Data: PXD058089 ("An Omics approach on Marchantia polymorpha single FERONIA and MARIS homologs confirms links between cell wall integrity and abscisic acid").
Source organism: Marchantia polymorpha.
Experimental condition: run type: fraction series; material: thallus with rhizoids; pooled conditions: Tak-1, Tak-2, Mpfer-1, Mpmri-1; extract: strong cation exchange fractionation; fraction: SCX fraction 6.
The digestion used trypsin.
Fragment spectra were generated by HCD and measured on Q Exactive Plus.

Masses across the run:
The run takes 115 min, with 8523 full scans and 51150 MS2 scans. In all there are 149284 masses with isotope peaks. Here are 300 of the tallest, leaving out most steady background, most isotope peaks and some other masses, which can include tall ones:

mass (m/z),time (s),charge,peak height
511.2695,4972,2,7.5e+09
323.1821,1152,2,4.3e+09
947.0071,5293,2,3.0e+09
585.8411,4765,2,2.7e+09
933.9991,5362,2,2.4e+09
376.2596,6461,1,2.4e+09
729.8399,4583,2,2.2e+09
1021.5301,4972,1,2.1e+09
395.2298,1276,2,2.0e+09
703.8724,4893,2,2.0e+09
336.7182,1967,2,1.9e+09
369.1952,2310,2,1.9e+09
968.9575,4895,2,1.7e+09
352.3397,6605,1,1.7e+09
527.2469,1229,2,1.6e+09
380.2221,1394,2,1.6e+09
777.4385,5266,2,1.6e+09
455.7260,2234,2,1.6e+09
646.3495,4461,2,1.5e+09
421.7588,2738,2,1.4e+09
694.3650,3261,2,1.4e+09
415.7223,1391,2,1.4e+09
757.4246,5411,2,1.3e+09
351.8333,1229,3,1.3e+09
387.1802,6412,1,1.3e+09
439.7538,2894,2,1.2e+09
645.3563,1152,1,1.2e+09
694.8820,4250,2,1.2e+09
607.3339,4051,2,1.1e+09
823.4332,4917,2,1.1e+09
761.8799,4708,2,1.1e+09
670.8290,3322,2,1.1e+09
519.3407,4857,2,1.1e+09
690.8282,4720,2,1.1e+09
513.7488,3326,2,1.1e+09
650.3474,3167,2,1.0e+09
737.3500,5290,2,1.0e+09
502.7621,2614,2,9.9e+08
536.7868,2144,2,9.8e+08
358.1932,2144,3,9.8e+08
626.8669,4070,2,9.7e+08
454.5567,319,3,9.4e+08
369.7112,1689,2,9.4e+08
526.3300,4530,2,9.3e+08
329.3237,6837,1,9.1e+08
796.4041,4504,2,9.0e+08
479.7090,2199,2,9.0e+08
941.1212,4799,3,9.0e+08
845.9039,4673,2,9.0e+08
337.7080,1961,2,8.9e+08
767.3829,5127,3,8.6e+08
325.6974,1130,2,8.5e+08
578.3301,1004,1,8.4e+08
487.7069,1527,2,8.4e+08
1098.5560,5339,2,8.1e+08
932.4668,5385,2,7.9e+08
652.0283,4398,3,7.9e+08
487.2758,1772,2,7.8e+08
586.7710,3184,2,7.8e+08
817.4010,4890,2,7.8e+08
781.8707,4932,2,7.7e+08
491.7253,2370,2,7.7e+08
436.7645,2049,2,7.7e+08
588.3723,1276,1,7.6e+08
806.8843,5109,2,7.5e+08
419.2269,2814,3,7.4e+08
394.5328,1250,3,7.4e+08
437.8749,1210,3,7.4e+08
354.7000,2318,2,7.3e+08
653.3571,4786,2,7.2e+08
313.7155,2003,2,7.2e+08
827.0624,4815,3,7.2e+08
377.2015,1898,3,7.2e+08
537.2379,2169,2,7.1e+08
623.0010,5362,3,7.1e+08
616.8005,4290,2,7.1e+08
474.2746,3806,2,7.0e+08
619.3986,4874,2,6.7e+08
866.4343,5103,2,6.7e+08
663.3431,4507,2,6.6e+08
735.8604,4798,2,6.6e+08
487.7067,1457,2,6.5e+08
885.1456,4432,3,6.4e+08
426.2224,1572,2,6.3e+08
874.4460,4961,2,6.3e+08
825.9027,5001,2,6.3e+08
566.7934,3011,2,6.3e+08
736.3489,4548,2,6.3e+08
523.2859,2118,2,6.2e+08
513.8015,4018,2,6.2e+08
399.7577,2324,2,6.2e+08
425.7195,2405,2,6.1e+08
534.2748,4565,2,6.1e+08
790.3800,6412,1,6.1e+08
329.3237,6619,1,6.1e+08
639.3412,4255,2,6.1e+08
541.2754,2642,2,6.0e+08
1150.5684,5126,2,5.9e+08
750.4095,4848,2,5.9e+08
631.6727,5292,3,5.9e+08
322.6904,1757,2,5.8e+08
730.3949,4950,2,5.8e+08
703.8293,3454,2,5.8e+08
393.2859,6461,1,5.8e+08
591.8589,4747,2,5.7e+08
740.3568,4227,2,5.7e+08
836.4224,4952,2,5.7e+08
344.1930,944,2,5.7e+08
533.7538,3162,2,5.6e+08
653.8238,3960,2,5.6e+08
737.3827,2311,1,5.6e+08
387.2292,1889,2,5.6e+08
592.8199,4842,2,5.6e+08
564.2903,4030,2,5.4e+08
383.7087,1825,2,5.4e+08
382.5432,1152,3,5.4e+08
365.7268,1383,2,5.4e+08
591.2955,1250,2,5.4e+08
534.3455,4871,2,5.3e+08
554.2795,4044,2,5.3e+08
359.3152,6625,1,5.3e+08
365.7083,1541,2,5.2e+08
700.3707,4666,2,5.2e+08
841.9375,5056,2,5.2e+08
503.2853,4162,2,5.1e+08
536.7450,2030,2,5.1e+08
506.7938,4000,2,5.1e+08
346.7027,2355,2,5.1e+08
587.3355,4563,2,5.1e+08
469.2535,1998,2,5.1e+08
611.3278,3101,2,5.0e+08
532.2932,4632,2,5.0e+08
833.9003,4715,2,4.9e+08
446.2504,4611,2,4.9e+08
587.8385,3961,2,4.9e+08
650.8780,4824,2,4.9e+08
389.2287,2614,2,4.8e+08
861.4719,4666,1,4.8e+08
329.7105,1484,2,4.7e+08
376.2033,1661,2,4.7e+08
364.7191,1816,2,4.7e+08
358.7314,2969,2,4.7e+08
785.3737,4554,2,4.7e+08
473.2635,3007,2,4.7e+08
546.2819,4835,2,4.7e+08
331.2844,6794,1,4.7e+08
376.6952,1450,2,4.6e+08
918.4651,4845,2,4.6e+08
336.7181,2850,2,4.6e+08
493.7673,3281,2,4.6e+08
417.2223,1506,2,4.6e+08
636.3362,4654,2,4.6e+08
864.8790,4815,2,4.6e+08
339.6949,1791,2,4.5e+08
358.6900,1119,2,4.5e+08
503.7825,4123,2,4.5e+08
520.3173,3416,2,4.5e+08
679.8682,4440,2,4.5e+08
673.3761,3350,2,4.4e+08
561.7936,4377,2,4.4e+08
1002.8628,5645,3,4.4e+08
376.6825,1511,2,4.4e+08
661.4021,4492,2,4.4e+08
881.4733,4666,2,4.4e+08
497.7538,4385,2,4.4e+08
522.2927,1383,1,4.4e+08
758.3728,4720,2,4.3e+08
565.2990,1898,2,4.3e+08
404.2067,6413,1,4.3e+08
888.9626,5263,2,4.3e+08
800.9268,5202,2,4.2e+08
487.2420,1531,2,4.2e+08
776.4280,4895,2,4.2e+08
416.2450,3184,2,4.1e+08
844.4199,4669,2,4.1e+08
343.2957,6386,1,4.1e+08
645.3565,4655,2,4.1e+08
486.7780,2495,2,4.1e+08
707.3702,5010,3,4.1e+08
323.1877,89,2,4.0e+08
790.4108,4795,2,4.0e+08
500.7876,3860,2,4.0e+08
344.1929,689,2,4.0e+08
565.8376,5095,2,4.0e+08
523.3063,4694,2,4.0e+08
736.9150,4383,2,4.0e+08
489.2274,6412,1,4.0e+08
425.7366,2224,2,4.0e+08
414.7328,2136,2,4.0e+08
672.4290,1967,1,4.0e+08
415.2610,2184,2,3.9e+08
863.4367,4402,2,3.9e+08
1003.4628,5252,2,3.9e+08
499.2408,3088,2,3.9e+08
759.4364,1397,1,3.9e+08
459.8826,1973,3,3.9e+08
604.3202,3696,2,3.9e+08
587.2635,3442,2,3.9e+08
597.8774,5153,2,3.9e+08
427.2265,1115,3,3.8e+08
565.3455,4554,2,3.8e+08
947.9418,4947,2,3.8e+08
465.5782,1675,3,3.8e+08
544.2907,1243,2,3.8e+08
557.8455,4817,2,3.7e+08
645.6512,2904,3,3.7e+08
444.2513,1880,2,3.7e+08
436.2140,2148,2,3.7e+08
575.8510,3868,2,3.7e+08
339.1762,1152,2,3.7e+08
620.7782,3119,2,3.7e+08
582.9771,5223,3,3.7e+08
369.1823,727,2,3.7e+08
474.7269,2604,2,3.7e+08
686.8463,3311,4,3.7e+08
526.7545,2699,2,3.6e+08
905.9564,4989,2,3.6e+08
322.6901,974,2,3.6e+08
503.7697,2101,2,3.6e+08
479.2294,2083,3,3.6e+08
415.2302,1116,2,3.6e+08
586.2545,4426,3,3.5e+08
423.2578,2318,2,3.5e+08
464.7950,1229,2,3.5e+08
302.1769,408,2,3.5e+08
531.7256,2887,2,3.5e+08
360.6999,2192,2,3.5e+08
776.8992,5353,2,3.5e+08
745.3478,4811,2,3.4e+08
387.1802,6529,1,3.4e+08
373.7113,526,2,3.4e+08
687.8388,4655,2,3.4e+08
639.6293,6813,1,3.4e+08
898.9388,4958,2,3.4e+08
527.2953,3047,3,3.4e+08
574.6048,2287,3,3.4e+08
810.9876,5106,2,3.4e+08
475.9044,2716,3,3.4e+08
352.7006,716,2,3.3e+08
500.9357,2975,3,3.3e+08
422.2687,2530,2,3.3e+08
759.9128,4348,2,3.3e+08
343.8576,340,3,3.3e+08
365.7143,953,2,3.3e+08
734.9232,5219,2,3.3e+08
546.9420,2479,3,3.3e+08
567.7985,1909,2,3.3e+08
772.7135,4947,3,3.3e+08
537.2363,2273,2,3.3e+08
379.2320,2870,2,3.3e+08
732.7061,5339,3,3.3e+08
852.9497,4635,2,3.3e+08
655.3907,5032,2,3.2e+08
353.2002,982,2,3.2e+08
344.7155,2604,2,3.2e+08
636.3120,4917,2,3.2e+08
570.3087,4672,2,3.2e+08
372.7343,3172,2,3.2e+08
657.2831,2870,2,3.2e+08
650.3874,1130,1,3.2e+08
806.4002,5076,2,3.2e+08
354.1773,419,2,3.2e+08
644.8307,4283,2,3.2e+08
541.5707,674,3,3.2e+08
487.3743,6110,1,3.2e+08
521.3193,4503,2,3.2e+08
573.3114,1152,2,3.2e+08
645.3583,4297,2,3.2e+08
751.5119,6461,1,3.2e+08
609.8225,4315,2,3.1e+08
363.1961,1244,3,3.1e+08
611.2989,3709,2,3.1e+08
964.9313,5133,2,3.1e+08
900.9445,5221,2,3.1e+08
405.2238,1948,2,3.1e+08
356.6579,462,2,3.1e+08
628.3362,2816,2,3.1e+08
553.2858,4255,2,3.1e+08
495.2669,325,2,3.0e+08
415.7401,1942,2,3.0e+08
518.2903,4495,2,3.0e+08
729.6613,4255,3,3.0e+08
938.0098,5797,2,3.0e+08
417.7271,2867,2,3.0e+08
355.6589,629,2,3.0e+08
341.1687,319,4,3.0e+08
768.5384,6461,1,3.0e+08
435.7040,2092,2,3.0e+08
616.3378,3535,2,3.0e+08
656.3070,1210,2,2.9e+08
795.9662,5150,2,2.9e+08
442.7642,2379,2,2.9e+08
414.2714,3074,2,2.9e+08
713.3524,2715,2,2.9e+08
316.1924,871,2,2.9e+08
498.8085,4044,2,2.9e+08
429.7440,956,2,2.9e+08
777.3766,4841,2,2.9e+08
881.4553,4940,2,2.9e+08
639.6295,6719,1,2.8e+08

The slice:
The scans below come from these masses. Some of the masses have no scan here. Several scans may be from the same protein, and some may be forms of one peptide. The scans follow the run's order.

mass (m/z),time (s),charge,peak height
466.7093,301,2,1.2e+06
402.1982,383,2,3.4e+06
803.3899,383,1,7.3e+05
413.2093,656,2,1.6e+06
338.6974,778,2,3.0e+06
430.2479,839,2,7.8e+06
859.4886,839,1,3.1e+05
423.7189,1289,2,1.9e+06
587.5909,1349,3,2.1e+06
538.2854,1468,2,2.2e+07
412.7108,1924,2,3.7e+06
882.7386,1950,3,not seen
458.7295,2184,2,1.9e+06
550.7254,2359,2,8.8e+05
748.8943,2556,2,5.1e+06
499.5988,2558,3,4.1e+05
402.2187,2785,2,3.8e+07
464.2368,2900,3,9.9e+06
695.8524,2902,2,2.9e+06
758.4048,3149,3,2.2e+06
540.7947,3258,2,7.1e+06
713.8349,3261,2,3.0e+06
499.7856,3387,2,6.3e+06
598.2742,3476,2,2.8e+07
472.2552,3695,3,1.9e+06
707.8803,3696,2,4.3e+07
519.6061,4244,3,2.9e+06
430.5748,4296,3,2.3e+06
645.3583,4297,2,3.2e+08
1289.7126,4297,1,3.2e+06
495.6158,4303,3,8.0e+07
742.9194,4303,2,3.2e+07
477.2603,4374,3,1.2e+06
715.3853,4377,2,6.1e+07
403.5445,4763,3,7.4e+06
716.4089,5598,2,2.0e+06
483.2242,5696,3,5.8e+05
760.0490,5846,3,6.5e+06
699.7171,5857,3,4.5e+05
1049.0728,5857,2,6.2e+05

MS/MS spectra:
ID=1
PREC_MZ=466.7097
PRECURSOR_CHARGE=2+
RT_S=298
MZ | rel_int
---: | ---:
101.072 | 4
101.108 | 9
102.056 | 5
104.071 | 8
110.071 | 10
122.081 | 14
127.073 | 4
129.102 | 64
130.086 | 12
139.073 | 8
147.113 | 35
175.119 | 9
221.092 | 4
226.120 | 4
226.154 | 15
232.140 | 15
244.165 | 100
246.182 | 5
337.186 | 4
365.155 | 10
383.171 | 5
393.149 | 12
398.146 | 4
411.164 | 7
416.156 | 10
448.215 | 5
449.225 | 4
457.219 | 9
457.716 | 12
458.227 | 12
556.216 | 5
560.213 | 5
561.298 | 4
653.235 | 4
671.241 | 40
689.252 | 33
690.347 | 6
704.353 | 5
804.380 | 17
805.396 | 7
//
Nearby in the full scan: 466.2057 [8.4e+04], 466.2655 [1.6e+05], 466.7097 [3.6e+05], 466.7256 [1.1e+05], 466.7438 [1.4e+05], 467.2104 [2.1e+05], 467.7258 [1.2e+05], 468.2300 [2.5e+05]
Match: EGSHYDPK
Chance of being right: 0.70
Close rivals: none found
Peaks accounted for: 101.108 (immonium K), 102.056 (a1), 110.071 (immonium H), 129.102 (y1-H2O), 130.086 (y1-NH3), 147.113 (y1), 226.154 (y2-H2O), 244.165 (y2), 393.149 (b4-H2O), 411.164 (b4), 416.156 (HYD internal), 556.216 (b5-H2O), 671.241 (b6-H2O), 689.252 (b6)

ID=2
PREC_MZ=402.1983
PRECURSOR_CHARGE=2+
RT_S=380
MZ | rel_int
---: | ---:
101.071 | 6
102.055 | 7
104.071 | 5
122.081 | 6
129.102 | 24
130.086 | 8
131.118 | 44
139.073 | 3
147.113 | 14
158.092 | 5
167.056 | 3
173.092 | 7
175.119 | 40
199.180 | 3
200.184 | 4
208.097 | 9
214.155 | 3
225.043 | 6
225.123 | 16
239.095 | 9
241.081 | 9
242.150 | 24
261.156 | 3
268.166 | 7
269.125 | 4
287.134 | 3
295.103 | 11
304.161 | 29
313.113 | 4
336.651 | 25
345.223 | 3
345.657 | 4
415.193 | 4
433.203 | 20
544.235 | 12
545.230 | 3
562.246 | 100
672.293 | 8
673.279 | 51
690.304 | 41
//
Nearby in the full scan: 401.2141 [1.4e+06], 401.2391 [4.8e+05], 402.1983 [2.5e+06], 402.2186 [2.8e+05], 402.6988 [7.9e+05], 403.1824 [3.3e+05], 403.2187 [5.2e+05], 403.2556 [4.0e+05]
Match: AAVEEER
Chance of being right: 0.95
Close rivals: none found
Peaks accounted for: 102.055 (immonium E), 158.092 (y1-NH3), 175.119 (y1), 214.155 (a3), 242.150 (b3), 287.134 (y2-NH3), 304.161 (y2), 415.193 (y3-H2O), 433.203 (y3), 544.235 (y4-H2O), 562.246 (y4)

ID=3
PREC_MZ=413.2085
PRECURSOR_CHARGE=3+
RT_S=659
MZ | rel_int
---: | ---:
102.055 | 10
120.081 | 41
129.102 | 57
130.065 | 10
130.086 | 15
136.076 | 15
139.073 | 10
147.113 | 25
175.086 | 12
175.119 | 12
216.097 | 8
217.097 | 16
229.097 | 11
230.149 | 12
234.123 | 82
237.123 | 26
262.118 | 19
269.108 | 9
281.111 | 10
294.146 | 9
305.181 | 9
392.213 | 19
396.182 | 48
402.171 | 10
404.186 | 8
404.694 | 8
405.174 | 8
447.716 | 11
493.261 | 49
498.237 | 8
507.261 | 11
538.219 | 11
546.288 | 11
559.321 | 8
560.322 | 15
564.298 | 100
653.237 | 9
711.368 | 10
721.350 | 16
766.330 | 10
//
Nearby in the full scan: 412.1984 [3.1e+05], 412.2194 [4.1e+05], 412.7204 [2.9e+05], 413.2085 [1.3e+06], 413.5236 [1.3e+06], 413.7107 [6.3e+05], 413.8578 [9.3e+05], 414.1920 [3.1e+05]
Match: no reliable match

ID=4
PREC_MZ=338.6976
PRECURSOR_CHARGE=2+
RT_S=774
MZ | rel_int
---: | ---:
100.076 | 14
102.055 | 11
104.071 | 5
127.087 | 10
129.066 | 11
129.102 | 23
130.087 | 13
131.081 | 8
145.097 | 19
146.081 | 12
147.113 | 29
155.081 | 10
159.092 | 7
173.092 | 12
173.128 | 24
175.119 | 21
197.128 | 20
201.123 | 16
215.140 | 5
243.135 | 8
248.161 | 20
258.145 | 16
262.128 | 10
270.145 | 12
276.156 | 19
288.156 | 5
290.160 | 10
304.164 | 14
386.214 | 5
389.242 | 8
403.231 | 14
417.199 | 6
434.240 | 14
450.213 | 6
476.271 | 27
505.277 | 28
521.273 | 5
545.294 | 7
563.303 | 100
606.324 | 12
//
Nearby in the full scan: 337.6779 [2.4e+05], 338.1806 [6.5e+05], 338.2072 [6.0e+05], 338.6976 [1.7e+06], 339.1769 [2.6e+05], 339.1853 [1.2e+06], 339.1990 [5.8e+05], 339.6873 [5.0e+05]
Match: no reliable match

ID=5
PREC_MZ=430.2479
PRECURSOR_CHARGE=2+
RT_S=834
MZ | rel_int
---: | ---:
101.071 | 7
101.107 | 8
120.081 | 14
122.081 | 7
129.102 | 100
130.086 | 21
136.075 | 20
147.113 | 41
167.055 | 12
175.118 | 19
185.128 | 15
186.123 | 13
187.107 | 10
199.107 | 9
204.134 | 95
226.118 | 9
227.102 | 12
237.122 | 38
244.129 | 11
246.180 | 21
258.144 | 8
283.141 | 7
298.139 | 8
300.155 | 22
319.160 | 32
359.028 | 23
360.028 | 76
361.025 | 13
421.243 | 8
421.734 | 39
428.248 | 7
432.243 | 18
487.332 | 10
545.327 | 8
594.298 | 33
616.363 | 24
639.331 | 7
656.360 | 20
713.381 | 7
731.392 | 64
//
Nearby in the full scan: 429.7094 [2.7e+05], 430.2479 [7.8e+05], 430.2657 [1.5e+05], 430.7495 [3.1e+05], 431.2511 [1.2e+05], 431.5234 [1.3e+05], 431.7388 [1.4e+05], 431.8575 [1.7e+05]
Match: KDALIDGK
Chance of being right: 0.99
Close rivals: none found
Peaks accounted for: 101.107 (a1), 129.102 (y1-H2O), 130.086 (y1-NH3), 147.113 (y1), 185.128 (AL internal), 186.123 (y2-H2O), 187.107 (y2-NH3), 204.134 (y2), 226.118 (b2-H2O), 227.102 (b2-NH3), 244.129 (b2), 298.139 (b3-NH3), 300.155 (DAL internal), 319.160 (y3), 421.243 (precursor-H2O 2+), 421.734 (precursor-NH3 2+), 428.248 (b4), 432.243 (y4), 545.327 (y5), 616.363 (y6), 639.331 (b6-NH3), 656.360 (b6), 713.381 (b7), 731.392 (y7)

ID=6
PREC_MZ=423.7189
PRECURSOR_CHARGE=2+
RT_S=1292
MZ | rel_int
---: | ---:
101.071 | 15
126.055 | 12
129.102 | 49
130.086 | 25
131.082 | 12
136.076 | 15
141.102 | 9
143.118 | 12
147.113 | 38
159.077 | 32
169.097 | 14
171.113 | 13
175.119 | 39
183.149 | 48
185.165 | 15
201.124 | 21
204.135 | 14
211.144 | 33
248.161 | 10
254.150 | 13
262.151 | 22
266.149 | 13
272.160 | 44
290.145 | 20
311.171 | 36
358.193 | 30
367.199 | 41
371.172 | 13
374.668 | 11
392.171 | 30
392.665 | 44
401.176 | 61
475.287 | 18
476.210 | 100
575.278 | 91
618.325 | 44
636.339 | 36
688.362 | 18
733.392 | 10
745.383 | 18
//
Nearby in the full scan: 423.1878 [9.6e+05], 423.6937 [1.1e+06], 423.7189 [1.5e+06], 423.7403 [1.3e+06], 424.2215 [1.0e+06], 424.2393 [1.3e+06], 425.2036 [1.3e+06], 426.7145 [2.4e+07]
Match: TGLVGEDR
Chance of being right: 0.99
Close rivals: none found
Peaks accounted for: 131.082 (a2), 159.077 (b2), 175.119 (y1), 254.150 (b3-H2O), 272.160 (b3), 290.145 (y2), 401.176 (y3-H2O), 476.210 (y4), 575.278 (y5), 688.362 (y6), 745.383 (y7)

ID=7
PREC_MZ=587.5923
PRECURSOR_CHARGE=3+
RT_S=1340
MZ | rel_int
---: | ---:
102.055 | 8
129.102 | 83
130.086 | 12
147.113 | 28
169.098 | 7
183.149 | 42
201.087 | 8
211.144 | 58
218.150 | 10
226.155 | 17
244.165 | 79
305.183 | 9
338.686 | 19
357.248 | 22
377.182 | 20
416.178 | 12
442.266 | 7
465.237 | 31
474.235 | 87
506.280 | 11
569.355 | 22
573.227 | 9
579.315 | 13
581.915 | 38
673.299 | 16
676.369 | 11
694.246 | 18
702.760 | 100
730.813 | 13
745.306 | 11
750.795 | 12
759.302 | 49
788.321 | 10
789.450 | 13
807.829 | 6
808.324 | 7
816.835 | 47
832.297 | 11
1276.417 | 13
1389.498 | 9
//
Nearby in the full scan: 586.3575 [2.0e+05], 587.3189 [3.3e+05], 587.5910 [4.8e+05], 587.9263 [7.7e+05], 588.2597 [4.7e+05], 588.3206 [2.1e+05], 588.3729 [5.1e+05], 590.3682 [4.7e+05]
Match: KGDDGDEDGDREDLPK
Chance of being right: 0.99
Close rivals: none found
Peaks accounted for: 102.055 (immonium E), 129.102 (y1-H2O), 130.086 (y1-NH3), 147.113 (y1), 169.098 (b2-NH3), 183.149 (LP-CO internal), 211.144 (LP internal), 226.155 (y2-H2O), 244.165 (y2), 357.248 (y3), 416.178 (b4), 465.237 (y8 2+), 581.915 (precursor-NH3 3+), 673.299 (y12 2+), 694.246 (b13-NH3 2+), 702.760 (b13 2+), 730.813 (y13 2+), 750.795 (b14-NH3 2+), 759.302 (b14 2+), 788.321 (y14 2+), 807.829 (b15 2+), 808.324 (y15-NH3 2+), 816.835 (y15 2+), 832.297 (b8)

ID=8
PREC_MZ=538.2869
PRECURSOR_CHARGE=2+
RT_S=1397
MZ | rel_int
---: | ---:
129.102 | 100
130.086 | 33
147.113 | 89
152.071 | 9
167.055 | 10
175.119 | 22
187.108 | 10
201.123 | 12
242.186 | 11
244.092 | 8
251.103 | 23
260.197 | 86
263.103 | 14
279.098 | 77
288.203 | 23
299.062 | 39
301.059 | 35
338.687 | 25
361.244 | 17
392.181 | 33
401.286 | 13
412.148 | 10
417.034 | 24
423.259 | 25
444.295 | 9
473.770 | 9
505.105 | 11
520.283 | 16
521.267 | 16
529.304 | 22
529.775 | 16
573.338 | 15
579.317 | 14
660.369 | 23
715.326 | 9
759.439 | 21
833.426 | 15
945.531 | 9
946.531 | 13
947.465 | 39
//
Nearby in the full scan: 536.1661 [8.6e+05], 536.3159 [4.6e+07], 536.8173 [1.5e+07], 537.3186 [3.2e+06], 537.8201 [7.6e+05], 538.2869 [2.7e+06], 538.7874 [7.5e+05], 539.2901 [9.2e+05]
Match: KNEDLDTLK
Chance of being right: 0.99
Close rivals: none found
Peaks accounted for: 129.102 (y1-H2O), 130.086 (y1-NH3), 147.113 (y1), 242.186 (y2-H2O), 260.197 (y2), 361.244 (y3), 529.775 (precursor-NH3 2+), 715.326 (b6), 833.426 (y7), 947.465 (y8)

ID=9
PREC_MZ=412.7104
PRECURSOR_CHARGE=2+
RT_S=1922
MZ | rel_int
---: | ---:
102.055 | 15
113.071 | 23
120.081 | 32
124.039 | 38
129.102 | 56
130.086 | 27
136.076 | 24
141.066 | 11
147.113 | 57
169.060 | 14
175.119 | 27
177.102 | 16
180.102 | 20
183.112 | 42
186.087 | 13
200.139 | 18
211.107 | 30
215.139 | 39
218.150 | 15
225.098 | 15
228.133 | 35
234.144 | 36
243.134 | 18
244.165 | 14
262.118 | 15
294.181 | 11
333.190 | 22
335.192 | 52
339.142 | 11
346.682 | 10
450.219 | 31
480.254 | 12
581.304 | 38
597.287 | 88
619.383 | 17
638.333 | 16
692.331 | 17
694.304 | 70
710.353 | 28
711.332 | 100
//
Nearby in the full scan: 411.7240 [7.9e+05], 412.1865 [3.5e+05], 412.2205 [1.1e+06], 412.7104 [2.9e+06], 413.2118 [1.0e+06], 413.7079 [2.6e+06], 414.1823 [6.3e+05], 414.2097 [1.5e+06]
Match: LNFDTSK
Chance of being right: 0.99
Close rivals: none found
Peaks accounted for: 120.081 (immonium F), 129.102 (y1-H2O), 130.086 (y1-NH3), 147.113 (y1), 200.139 (a2), 211.107 (b2-NH3), 228.133 (b2), 234.144 (y2), 262.118 (NF internal), 335.192 (y3), 450.219 (y4), 597.287 (y5), 694.304 (y6-NH3), 711.332 (y6)

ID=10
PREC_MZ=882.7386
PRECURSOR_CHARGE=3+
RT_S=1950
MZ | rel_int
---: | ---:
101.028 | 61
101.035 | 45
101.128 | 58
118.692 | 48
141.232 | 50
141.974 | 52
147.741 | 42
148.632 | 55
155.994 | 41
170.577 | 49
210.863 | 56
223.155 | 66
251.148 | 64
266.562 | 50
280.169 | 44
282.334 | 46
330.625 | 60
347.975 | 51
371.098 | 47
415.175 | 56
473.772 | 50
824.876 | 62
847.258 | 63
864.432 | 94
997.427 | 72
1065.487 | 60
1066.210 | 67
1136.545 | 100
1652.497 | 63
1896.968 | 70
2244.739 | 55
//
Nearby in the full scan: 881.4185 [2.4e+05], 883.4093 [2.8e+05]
Match: HIEM(ox)SNTPAGPETQSVESDDTQKK at M+1
Chance of being right: 0.60
Close rivals: none found
Peaks accounted for: 223.155 (a2), 251.148 (b2), 415.175 (b7 2+), 824.876 (y15 2+), 997.427 (b9), 1136.545 (y10)

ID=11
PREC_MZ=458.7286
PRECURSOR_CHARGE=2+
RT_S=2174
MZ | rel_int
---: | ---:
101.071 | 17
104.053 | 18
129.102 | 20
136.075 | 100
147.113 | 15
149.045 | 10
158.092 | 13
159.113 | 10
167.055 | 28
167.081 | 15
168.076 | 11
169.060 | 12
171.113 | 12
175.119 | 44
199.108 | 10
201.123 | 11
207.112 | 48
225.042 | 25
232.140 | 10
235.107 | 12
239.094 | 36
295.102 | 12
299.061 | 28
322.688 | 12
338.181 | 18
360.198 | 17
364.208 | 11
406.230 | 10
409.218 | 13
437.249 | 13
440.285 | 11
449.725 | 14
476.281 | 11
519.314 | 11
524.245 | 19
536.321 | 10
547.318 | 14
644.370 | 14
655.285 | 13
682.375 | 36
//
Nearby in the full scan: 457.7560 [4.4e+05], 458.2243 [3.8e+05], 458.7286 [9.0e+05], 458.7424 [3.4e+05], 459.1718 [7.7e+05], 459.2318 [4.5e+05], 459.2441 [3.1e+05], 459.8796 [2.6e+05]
Match: unidentified

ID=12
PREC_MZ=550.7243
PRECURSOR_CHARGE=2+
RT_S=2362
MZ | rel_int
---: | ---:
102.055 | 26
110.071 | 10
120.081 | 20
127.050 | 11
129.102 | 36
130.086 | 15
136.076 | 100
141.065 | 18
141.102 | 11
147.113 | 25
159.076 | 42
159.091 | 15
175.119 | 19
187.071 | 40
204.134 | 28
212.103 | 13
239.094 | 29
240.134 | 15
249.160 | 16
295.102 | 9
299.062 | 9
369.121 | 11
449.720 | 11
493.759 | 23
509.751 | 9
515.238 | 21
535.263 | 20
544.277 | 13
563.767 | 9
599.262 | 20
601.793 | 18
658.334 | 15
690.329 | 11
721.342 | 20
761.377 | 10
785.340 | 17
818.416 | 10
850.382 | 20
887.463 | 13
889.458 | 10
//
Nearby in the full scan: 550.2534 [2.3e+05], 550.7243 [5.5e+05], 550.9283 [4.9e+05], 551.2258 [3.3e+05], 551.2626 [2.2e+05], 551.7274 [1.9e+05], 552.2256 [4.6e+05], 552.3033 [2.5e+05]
Match: GEEWNYM(ox)R
Chance of being right: 0.90
Close rivals: none found
Peaks accounted for: 102.055 (immonium E), 136.076 (immonium Y), 159.076 (a2), 159.091 (immonium W), 175.119 (y1), 187.071 (b2), 535.263 (y4-CH4SO), 599.262 (y4), 721.342 (y5-CH4SO), 785.340 (y5), 850.382 (y6-CH4SO)

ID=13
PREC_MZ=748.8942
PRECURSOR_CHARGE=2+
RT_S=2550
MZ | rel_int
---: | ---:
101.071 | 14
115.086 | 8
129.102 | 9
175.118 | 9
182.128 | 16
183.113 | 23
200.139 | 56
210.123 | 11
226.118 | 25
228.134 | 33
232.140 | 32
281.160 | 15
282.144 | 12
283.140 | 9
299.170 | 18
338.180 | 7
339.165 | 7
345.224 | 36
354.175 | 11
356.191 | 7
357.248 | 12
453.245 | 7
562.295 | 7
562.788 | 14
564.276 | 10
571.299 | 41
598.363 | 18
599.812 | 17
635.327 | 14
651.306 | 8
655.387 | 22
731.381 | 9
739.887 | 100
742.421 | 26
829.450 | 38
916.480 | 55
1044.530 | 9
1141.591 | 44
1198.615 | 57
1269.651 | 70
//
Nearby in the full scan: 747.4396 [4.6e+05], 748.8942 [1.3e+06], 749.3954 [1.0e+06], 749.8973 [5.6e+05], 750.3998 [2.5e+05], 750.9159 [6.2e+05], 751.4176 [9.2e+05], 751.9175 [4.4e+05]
Match: QVAGPQSSSGPGVIGR
Chance of being right: 0.99
Close rivals: none found
Peaks accounted for: 101.071 (a1), 175.118 (y1), 200.139 (a2), 210.123 (b2-H2O), 226.118 (PQ internal), 228.134 (b2), 232.140 (y2), 281.160 (b3-H2O), 282.144 (b3-NH3), 283.140 (GPQ internal), 299.170 (b3), 338.180 (b4-H2O), 339.165 (b4-NH3), 345.224 (y3), 354.175 (AGPQ internal), 356.191 (b4), 453.245 (b5), 562.295 (y12-H2O 2+), 562.788 (y12-NH3 2+), 564.276 (b6-NH3), 571.299 (y12 2+), 598.363 (y6), 599.812 (y13 2+), 635.327 (y14 2+), 651.306 (b7-NH3), 655.387 (y7), 739.887 (precursor-H2O 2+), 742.421 (y8), 829.450 (y9), 916.480 (y10), 1044.530 (y11), 1141.591 (y12), 1198.615 (y13), 1269.651 (y14)

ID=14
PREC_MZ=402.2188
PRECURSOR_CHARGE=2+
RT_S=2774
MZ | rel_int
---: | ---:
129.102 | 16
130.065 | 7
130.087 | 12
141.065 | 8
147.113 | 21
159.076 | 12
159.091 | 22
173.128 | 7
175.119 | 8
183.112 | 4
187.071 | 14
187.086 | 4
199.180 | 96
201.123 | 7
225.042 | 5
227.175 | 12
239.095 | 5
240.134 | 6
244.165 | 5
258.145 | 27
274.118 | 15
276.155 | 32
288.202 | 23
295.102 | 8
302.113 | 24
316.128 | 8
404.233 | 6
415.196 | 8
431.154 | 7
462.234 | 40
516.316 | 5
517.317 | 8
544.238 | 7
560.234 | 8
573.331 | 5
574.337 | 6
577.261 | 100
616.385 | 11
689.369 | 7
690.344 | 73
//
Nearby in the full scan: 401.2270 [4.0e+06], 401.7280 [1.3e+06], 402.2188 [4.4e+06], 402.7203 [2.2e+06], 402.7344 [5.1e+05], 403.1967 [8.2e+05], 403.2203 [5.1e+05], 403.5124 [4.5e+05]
Match: IIDDTAR
Chance of being right: 0.55
Close rivals: none found
Peaks accounted for: 175.119 (y1), 199.180 (a2), 227.175 (b2), 462.234 (y4), 560.234 (y5-NH3), 577.261 (y5), 690.344 (y6)

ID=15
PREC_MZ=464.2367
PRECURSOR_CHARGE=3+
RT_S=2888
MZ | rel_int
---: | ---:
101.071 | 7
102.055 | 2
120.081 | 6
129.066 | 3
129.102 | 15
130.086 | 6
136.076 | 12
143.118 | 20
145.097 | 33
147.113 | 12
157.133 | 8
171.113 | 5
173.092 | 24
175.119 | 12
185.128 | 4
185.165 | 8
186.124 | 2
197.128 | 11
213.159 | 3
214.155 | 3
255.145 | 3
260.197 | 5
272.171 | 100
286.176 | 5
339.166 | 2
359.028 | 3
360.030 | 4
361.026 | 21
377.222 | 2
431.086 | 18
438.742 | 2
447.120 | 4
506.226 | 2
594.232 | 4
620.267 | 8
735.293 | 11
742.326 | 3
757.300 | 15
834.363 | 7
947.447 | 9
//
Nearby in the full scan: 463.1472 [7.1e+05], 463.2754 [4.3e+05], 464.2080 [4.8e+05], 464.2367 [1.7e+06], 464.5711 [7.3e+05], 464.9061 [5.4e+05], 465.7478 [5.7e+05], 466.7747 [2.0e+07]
Match: TALVDGGKFDDPR
Chance of being right: 0.90
Close rivals: none found
Peaks accounted for: 120.081 (immonium F), 145.097 (a2), 157.133 (AL-CO internal), 173.092 (b2), 175.119 (y1), 185.128 (AL internal), 185.165 (LV-CO internal), 186.124 (GK internal), 213.159 (LV internal), 255.145 (y2-NH3), 272.171 (y2), 286.176 (b3), 506.226 (KFDD internal)

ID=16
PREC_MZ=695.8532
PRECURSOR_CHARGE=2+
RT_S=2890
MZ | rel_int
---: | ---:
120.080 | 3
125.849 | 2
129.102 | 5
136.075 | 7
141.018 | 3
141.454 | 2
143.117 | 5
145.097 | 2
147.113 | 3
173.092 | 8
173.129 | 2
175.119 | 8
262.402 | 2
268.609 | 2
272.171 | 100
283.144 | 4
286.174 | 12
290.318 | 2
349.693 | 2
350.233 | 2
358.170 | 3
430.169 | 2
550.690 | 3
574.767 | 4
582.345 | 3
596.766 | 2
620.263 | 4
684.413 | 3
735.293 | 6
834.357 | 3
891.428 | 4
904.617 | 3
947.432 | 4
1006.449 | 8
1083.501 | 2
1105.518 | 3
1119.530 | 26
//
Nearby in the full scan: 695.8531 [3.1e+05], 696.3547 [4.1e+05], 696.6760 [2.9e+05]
Same neutral mass as scan 15, in a different charge state and at about the same time. Shared peaks include that scan's b2, b3, y1 and y2.
Match: TALVDGGKFDDPR
Chance of being right: 0.99
Close rivals: none found
Peaks accounted for: 120.080 (immonium F), 145.097 (a2), 173.092 (b2), 175.119 (y1), 272.171 (y2), 286.174 (b3), 358.170 (DGGK internal), 891.428 (y8), 1006.449 (y9), 1105.518 (y10), 1119.530 (b11)

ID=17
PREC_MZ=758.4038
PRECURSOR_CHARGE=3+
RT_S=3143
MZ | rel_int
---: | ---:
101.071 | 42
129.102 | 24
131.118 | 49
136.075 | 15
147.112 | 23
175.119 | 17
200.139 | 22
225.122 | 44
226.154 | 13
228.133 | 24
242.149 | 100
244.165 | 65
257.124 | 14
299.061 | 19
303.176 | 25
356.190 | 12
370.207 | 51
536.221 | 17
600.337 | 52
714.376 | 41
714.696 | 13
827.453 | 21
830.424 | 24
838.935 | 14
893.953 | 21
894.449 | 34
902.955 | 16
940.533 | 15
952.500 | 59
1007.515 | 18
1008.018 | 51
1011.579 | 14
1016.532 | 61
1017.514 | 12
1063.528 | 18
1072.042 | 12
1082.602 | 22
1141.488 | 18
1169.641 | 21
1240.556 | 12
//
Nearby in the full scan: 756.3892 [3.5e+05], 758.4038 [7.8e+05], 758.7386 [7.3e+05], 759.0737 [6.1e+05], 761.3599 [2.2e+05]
Match: LQQVQQQNHSAALLNPTSAPK
Chance of being right: 0.99
Close rivals: none found
Peaks accounted for: 101.071 (immonium Q), 129.102 (y1-H2O), 147.112 (y1), 200.139 (QV-CO internal), 225.122 (b2-NH3), 226.154 (y2-H2O), 228.133 (QV internal), 242.149 (b2), 244.165 (y2), 257.124 (QQ internal), 356.190 (QQV internal), 370.207 (b3), 600.337 (y6), 714.376 (y7), 827.453 (y8), 830.424 (y16-NH3 2+), 838.935 (y16 2+), 893.953 (y17-H2O 2+), 894.449 (y17-NH3 2+), 902.955 (y17 2+), 940.533 (y9), 952.500 (y18 2+), 1007.515 (y19-H2O 2+), 1008.018 (y19-NH3 2+), 1011.579 (y10), 1016.532 (y19 2+), 1072.042 (y20-NH3 2+), 1082.602 (y11), 1169.641 (y12)

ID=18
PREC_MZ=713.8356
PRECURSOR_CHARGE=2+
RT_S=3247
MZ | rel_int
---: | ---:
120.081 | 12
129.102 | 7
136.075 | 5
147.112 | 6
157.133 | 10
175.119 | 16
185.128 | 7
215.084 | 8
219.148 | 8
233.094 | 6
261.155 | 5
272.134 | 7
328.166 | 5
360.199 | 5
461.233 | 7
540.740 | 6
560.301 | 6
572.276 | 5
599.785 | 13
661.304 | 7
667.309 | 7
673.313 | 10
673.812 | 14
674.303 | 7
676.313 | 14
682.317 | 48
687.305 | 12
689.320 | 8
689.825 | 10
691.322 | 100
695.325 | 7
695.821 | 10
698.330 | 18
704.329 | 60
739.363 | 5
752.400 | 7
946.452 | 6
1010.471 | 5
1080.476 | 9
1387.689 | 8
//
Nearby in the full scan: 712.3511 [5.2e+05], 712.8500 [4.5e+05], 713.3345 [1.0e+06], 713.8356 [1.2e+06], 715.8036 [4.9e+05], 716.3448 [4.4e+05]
Match: unassigned

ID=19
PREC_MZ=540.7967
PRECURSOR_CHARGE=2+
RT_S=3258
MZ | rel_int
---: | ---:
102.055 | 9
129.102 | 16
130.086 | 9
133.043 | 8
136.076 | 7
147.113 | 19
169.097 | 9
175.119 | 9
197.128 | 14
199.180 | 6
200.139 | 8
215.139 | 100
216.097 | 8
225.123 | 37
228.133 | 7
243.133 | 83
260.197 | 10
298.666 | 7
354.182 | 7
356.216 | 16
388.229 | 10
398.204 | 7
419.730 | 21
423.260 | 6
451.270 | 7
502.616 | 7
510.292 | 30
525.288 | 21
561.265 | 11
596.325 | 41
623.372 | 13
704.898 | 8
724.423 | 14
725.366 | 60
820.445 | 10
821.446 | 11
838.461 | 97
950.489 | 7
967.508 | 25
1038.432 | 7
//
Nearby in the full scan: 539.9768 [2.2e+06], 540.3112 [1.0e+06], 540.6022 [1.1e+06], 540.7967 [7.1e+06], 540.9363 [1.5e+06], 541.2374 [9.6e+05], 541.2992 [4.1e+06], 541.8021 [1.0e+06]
Match: LENTISYIK
Chance of being right: 0.90
Close rivals: none found
Peaks accounted for: 102.055 (immonium E), 129.102 (y1-H2O), 130.086 (y1-NH3), 136.076 (immonium Y), 147.113 (y1), 215.139 (a2), 216.097 (NT internal), 225.123 (b2-H2O), 243.133 (b2), 260.197 (y2), 423.260 (y3), 510.292 (y4), 623.372 (y5), 724.423 (y6), 821.446 (y7-NH3), 838.461 (y7), 950.489 (y8-NH3), 967.508 (y8)

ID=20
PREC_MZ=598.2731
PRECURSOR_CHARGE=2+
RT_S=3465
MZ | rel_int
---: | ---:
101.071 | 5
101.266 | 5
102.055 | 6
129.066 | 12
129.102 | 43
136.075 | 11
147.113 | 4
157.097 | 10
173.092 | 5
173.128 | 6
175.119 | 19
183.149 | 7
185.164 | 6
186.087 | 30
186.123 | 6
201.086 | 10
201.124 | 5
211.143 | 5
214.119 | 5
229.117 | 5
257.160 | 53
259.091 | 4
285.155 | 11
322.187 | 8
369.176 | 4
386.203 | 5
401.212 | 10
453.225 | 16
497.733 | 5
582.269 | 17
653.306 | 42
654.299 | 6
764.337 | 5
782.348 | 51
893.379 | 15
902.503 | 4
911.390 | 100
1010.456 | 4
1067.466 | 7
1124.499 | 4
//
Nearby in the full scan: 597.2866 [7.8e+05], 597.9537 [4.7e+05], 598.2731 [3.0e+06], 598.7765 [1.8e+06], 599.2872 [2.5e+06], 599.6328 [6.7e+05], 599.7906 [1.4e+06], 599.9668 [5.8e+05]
Match: AGGVEEAEMFR
Chance of being right: 0.99
Close rivals: none found
Peaks accounted for: 101.071 (a2), 102.055 (immonium E), 129.066 (b2), 129.102 (GV-CO internal), 157.097 (GV internal), 173.092 (EA-CO internal), 175.119 (y1), 186.087 (b3), 201.086 (EA internal), 201.124 (VE-CO internal), 214.119 (GGV internal), 229.117 (VE internal), 257.160 (a4), 259.091 (EE internal), 285.155 (b4), 322.187 (y2), 453.225 (y3), 582.269 (y4), 653.306 (y5), 764.337 (y6-H2O), 782.348 (y6), 893.379 (y7-H2O), 911.390 (y7), 1010.456 (y8), 1124.499 (y10)

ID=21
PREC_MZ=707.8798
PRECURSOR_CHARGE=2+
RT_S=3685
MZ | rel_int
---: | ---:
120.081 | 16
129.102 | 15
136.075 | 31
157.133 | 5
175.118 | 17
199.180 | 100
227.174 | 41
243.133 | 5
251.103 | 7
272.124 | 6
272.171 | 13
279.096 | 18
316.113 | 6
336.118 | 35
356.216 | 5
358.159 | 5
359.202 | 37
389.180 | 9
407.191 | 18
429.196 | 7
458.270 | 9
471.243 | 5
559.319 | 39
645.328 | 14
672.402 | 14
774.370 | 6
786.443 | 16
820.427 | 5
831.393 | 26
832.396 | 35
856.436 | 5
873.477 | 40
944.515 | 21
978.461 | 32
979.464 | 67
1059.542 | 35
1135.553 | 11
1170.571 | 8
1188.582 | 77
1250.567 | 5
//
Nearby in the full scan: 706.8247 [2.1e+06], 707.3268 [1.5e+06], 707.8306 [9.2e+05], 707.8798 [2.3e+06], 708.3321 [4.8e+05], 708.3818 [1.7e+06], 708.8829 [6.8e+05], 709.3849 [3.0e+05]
Match: LIEDASNITVSPR
Chance of being right: 0.99
Close rivals: none found
Peaks accounted for: 175.118 (y1), 199.180 (a2), 227.174 (b2), 243.133 (IE internal), 272.171 (y2), 316.113 (EDA internal), 356.216 (b3), 358.159 (IED internal), 359.202 (y3), 429.196 (IEDA internal), 458.270 (y4), 471.243 (b4), 559.319 (y5), 672.402 (y6), 786.443 (y7), 856.436 (b8), 873.477 (y8), 944.515 (y9), 1059.542 (y10), 1170.571 (y11-H2O), 1188.582 (y11)
Likely also present: YDGVFGEAQEAAR [z=2] - 279.096 (b2), 336.118 (b3), 645.328 (y6), 774.370 (y7), 831.393 (y8), 978.461 (y9)

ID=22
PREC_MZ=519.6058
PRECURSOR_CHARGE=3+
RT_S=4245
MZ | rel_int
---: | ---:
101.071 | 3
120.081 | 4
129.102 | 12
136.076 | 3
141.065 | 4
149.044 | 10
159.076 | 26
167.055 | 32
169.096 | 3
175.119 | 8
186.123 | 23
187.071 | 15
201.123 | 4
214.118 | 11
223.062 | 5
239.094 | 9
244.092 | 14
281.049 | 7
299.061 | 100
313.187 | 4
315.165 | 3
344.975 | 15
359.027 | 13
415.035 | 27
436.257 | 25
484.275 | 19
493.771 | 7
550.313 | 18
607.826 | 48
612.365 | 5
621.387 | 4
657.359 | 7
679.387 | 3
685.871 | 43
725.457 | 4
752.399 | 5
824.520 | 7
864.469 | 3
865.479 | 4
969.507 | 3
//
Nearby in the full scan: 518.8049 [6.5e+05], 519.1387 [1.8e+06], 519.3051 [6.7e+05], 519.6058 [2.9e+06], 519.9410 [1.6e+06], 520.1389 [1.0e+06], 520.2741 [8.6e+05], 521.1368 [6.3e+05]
Match: DAGVDIDAGAELVRR
Chance of being right: 0.99
Close rivals: none found
Peaks accounted for: 159.076 (a2), 175.119 (y1), 187.071 (b2), 244.092 (b3), 436.257 (y8 2+), 493.771 (y9 2+), 550.313 (y10 2+), 607.826 (y11 2+), 657.359 (y12 2+), 685.871 (y13 2+), 969.507 (y9-NH3)

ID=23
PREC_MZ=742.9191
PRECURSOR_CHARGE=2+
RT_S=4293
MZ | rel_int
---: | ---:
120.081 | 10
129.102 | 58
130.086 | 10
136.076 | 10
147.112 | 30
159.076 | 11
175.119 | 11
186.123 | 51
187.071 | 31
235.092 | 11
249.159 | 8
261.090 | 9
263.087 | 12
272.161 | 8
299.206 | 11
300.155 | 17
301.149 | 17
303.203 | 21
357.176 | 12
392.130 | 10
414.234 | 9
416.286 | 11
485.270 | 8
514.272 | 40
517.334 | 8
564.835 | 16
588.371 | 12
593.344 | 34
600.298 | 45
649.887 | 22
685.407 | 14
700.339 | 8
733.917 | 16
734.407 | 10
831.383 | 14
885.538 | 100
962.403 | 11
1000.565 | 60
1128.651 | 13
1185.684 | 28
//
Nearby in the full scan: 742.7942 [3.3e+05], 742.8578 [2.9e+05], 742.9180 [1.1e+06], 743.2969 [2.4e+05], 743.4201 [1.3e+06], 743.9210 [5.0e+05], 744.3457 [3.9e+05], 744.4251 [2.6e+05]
Match: DALGKDPSLATLGVK
Chance of being right: 0.99
Close rivals: none found
Peaks accounted for: 129.102 (y1-H2O), 130.086 (y1-NH3), 147.112 (y1), 159.076 (a2), 186.123 (GK internal), 187.071 (b2), 272.161 (a3), 299.206 (LGK internal), 300.155 (b3), 301.149 (GKD internal), 303.203 (y3), 357.176 (b4), 414.234 (LGKD internal), 416.286 (y4), 485.270 (b5), 517.334 (y5), 564.835 (y11 2+), 588.371 (y6), 593.344 (y12 2+), 600.298 (b6), 649.887 (y13 2+), 685.407 (y14 2+), 733.917 (precursor-H2O 2+), 734.407 (precursor-NH3 2+), 885.538 (y9), 1000.565 (y10), 1128.651 (y11), 1185.684 (y12)

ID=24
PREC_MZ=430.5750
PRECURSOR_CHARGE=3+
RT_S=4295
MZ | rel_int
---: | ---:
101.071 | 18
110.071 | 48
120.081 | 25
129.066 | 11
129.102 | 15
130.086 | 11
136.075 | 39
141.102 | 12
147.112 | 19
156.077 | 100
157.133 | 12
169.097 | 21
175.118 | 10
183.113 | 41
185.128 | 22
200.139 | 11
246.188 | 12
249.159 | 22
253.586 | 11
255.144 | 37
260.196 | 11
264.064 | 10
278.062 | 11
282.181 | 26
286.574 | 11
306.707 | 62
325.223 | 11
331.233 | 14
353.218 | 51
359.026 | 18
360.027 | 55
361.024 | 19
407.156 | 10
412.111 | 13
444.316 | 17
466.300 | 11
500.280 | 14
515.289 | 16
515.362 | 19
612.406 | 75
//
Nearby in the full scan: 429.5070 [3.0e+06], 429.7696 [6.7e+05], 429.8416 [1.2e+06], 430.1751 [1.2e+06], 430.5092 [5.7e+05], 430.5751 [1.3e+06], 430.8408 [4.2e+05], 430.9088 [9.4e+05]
Match: LYGADSAPALAIK
Chance of being right: 0.99
Close rivals: none found
Peaks accounted for: 129.102 (y1-H2O), 130.086 (y1-NH3), 136.075 (immonium Y), 147.112 (y1), 249.159 (a2), 260.196 (y2), 282.181 (PAL internal), 306.707 (y6 2+), 331.233 (y3), 353.218 (APAL internal), 407.156 (YGAD internal), 444.316 (y4), 466.300 (PALAI internal), 612.406 (y6)

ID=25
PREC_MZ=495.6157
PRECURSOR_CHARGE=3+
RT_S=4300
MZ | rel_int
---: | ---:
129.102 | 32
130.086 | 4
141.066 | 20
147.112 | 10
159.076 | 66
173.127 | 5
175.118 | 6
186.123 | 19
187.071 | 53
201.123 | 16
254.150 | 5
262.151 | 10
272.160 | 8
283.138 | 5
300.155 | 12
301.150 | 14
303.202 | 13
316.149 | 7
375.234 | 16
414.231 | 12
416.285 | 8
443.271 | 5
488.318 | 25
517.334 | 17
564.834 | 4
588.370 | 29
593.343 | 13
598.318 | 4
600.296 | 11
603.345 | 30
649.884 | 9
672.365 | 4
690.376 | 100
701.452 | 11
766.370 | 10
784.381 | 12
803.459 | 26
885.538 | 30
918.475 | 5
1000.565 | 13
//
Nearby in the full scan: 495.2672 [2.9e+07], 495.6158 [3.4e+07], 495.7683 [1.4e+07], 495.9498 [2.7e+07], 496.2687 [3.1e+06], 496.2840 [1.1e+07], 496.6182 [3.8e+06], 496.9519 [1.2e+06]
Same neutral mass as scan 23, in a different charge state and at about the same time. Recurring here: that scan's y4, y5, y6, y9, y10, y11 2+, y12 2+ and y13 2+.
Match: DALGKDPSLATLGVK
Chance of being right: 0.99
Close rivals: none found
Peaks accounted for: 129.102 (y1-H2O), 130.086 (y1-NH3), 147.112 (y1), 159.076 (a2), 173.127 (SL-CO internal), 186.123 (GK internal), 187.071 (b2), 201.123 (SL internal), 272.160 (a3), 300.155 (b3), 301.150 (GKD internal), 303.202 (y3), 414.231 (LGKD internal), 416.285 (y4), 443.271 (y9 2+), 517.334 (y5), 564.834 (y11 2+), 588.370 (y6), 593.343 (y12 2+), 600.296 (b6), 649.884 (y13 2+), 701.452 (y7), 766.370 (b8-H2O), 784.381 (b8), 885.538 (y9), 1000.565 (y10)

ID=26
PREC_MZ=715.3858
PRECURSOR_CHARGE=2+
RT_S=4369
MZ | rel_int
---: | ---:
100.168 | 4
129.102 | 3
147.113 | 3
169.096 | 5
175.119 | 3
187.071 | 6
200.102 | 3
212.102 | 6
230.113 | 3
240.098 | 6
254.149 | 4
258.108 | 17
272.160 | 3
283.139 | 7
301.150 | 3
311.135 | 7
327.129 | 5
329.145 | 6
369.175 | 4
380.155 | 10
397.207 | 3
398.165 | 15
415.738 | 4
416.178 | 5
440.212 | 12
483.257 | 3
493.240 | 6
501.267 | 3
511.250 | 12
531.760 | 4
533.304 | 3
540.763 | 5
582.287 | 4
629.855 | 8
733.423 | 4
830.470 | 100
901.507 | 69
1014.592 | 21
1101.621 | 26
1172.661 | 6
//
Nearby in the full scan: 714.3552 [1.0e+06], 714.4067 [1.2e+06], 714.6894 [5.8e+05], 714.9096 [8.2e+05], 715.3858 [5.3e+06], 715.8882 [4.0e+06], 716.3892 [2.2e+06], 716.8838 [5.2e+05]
Match: EGAASIAPSLTLSGR
Chance of being right: 0.99
Close rivals: none found
Peaks accounted for: 169.096 (AP internal), 175.119 (y1), 187.071 (b2), 200.102 (GAA internal), 230.113 (a3), 240.098 (b3-H2O), 254.149 (ASI-H2O internal), 258.108 (b3), 272.160 (ASI internal), 301.150 (a4), 311.135 (b4-H2O), 329.145 (b4), 398.165 (b5-H2O), 415.738 (y8 2+), 416.178 (b5), 511.250 (b6-H2O), 533.304 (y5), 582.287 (b7-H2O), 733.423 (y7), 830.470 (y8), 901.507 (y9), 1014.592 (y10), 1101.621 (y11), 1172.661 (y12)

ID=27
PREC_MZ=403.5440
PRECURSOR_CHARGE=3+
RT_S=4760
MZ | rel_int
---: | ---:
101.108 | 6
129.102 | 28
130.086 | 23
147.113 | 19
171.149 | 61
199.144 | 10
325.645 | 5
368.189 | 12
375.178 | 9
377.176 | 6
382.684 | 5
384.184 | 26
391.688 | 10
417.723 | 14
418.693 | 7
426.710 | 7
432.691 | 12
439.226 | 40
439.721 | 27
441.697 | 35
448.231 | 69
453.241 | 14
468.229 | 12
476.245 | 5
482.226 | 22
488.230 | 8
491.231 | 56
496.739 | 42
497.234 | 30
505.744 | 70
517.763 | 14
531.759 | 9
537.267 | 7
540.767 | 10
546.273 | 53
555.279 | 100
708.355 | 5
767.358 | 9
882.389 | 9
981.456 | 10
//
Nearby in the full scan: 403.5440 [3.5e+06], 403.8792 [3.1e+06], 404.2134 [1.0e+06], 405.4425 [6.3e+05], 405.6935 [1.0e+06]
Match: VVDLYQRC(cam)R
Chance of being right: 0.85
Close rivals: none found
Peaks accounted for: 171.149 (a2), 199.144 (b2), 391.688 (y5 2+), 439.721 (y6-NH3 2+), 448.231 (y6 2+), 496.739 (y7-H2O 2+), 497.234 (y7-NH3 2+), 505.744 (y7 2+), 546.273 (y8-H2O 2+), 555.279 (y8 2+)

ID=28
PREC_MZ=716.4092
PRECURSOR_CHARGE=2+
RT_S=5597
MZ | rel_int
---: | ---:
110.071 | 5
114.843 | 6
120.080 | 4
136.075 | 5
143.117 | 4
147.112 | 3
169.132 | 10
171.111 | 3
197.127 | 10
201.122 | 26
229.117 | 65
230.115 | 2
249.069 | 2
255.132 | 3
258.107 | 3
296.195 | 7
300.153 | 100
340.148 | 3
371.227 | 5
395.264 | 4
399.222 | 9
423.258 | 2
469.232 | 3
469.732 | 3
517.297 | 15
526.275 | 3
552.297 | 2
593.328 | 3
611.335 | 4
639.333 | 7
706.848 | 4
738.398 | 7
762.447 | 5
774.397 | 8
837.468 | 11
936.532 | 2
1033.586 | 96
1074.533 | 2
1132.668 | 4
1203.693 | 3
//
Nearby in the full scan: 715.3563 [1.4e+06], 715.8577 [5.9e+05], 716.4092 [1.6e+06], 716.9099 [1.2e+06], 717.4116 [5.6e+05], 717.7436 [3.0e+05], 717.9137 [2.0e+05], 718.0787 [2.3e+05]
Match: DLAVPVVVSEYLK
Chance of being right: 0.99
Close rivals: none found
Peaks accounted for: 136.075 (immonium Y), 143.117 (AV-CO internal), 147.112 (y1), 169.132 (VP-CO internal), 171.111 (AV internal), 197.127 (VP internal), 201.122 (a2), 229.117 (b2), 296.195 (VPV internal), 300.153 (b3), 371.227 (a4), 395.264 (VPVV internal), 399.222 (b4), 423.258 (y3), 517.297 (y9 2+), 552.297 (y4), 611.335 (PVVVSE internal), 639.333 (y5), 738.398 (y6), 837.468 (y7), 936.532 (y8), 1033.586 (y9), 1203.693 (y11)

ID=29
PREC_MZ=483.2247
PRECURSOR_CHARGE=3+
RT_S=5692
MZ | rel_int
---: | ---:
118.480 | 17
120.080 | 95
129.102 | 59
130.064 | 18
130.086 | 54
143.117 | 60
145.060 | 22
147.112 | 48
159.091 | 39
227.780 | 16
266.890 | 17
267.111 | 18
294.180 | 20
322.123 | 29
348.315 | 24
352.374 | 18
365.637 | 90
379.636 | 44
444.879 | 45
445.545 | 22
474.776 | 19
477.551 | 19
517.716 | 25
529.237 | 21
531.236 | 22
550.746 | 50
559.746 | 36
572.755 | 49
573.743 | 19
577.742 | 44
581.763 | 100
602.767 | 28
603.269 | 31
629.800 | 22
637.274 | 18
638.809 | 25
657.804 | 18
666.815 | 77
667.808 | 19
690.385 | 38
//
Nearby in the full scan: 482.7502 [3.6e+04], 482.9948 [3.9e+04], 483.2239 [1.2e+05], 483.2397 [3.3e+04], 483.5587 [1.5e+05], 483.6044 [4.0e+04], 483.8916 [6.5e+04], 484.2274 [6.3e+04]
Match: unidentified

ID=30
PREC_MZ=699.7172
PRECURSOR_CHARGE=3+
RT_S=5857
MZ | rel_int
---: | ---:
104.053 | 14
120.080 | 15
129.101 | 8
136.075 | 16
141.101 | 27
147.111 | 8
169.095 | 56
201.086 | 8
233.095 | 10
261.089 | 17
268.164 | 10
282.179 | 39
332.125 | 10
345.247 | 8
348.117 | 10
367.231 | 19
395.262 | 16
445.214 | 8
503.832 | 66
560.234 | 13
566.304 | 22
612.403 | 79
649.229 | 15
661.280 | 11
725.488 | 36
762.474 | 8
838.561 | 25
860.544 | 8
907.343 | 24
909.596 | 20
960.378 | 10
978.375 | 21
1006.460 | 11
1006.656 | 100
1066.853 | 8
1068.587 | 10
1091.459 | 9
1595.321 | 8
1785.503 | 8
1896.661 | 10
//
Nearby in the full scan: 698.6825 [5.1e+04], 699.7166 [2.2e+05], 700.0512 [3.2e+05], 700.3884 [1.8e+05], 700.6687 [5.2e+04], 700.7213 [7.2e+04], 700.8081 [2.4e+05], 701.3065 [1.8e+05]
Match: MEALDTMDAIPAILPAVVVK
Chance of being right: 0.99
Close rivals: none found
Peaks accounted for: 104.053 (immonium M), 129.101 (y1-H2O), 141.101 (PA-CO internal), 147.111 (y1), 169.095 (PA internal), 201.086 (EA internal), 233.095 (a2), 261.089 (b2), 268.164 (PAV internal), 282.179 (AIP internal), 332.125 (b3), 345.247 (y3), 348.117 (DTM internal), 367.231 (PAVV internal), 395.262 (IPAI internal), 503.832 (y10 2+), 560.234 (b5), 612.403 (y6), 661.280 (b6), 725.488 (y7), 838.561 (y8), 907.343 (b8), 909.596 (y9), 960.378 (b9-H2O), 978.375 (b9), 1006.656 (y10), 1091.459 (b10)

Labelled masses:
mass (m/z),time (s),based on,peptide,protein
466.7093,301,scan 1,EGSHYDPK (uncertain),"Uncharacterized protein (A0AAF6BKH4), if the peptide is right"
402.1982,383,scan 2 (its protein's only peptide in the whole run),AAVEEER,Uncharacterized protein (A0A176W5Z8) (rests on one peptide)
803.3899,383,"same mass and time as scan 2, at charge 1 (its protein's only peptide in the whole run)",AAVEEER,Uncharacterized protein (A0A176W5Z8) (rests on one peptide)
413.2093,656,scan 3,no label,-
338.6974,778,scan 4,no label,-
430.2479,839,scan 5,KDALIDGK,phosphoribosylformylglycinamidine cyclo-ligase (A0A176WNI2)
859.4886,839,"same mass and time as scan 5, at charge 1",KDALIDGK,phosphoribosylformylglycinamidine cyclo-ligase (A0A176WNI2)
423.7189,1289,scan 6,TGLVGEDR,NOT2/NOT3/NOT5 C-terminal domain-containing protein (A0A176WQA9)
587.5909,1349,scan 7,KGDDGDEDGDREDLPK,DNA-directed RNA polymerase subunit beta (A0A176WSU4)
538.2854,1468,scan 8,KNEDLDTLK,LHC-related protein (A0AAF6AR29)
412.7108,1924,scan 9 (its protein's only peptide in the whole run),LNFDTSK,GH16 domain-containing protein (A0AAF6C069) (rests on one peptide)
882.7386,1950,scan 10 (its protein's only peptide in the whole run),HIEM(ox)SNTPAGPETQSVESDDTQKK at M+1 (uncertain),"MLO, if the peptide is right (rests on one peptide)"
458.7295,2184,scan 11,no label,-
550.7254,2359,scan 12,GEEWNYM(ox)R,Uncharacterized protein (A0AAF6BKH4)
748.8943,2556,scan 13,QVAGPQSSSGPGVIGR,NOT2/NOT3/NOT5 C-terminal domain-containing protein (A0A176WQA9)
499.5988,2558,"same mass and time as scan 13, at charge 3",QVAGPQSSSGPGVIGR,NOT2/NOT3/NOT5 C-terminal domain-containing protein (A0A176WQA9)
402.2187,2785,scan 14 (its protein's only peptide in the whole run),IIDDTAR (uncertain),"Uncharacterized protein (A0AAF6AMF0), if the peptide is right (rests on one peptide)"
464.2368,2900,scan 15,TALVDGGKFDDPR,LHC-related protein (A0AAF6AR29)
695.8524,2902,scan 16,TALVDGGKFDDPR,LHC-related protein (A0AAF6AR29)
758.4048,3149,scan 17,LQQVQQQNHSAALLNPTSAPK,NOT2/NOT3/NOT5 C-terminal domain-containing protein (A0A176WQA9)
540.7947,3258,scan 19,LENTISYIK,V-type proton ATPase subunit D (A0AAF6AYR2)
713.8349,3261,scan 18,no label,-
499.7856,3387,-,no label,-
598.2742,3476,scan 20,AGGVEEAEMFR,phosphoribosylformylglycinamidine cyclo-ligase (A0A176WNI2)
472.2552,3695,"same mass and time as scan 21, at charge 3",LIEDASNITVSPR,Photosystem I reaction center subunit III (A0A176VMU7)
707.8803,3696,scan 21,LIEDASNITVSPR,Photosystem I reaction center subunit III (A0A176VMU7)
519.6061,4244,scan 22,DAGVDIDAGAELVRR,phosphoribosylformylglycinamidine cyclo-ligase (A0A176WNI2)
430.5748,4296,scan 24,LYGADSAPALAIK,Photosystem I reaction center subunit III (A0A176VMU7)
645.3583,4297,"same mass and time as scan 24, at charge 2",LYGADSAPALAIK,Photosystem I reaction center subunit III (A0A176VMU7)
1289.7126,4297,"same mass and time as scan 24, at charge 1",LYGADSAPALAIK,Photosystem I reaction center subunit III (A0A176VMU7)
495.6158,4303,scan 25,DALGKDPSLATLGVK,LHC-related protein (A0AAF6AR29)
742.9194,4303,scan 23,DALGKDPSLATLGVK,LHC-related protein (A0AAF6AR29)
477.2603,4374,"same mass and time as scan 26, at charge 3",EGAASIAPSLTLSGR,"Photosystem I reaction center subunit XI, chloroplastic (A0A176WCG6)"
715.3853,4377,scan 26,EGAASIAPSLTLSGR,"Photosystem I reaction center subunit XI, chloroplastic (A0A176WCG6)"
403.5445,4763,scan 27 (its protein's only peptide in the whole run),VVDLYQRC(cam)R,F-box associated domain-containing protein (A0A176VH65) (rests on one peptide)
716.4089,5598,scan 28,DLAVPVVVSEYLK,AB hydrolase-1 domain-containing protein (A0A176VJW5)
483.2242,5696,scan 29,no label,-
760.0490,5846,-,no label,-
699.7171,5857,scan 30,MEALDTMDAIPAILPAVVVK,NOT2/NOT3/NOT5 C-terminal domain-containing protein (A0A176WQA9)
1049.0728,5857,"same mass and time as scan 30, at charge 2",MEALDTMDAIPAILPAVVVK,NOT2/NOT3/NOT5 C-terminal domain-containing protein (A0A176WQA9)

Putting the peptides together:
- Scans 5, 20 and 22: 3 peptides of phosphoribosylformylglycinamidine cyclo-ligase (AXG93_4875s1340, A0A176WNI2). These scans cover residues 86-100, 228-235 and 350-360 of its 403 residues.
- Scans 6, 13, 17 and 30: 4 peptides of NOT2/NOT3/NOT5 C-terminal domain-containing protein (AXG93_1299s1050, A0A176WQA9). These scans cover residues 274-293, 477-484, 571-591 and 755-770 of its 945 residues.
- Scans 8, 15, 16, 23 and 25: 3 peptides of LHC-related protein (Mp_1g17030, A0AAF6AR29). These scans cover residues 126-153 and 271-279 of its 308 residues.
- Scans 21 and 24: 2 peptides of Photosystem I reaction center subunit III (AXG93_3661s1310, A0A176VMU7). These scans cover residues 150-162 and 268-280 of its 280 residues.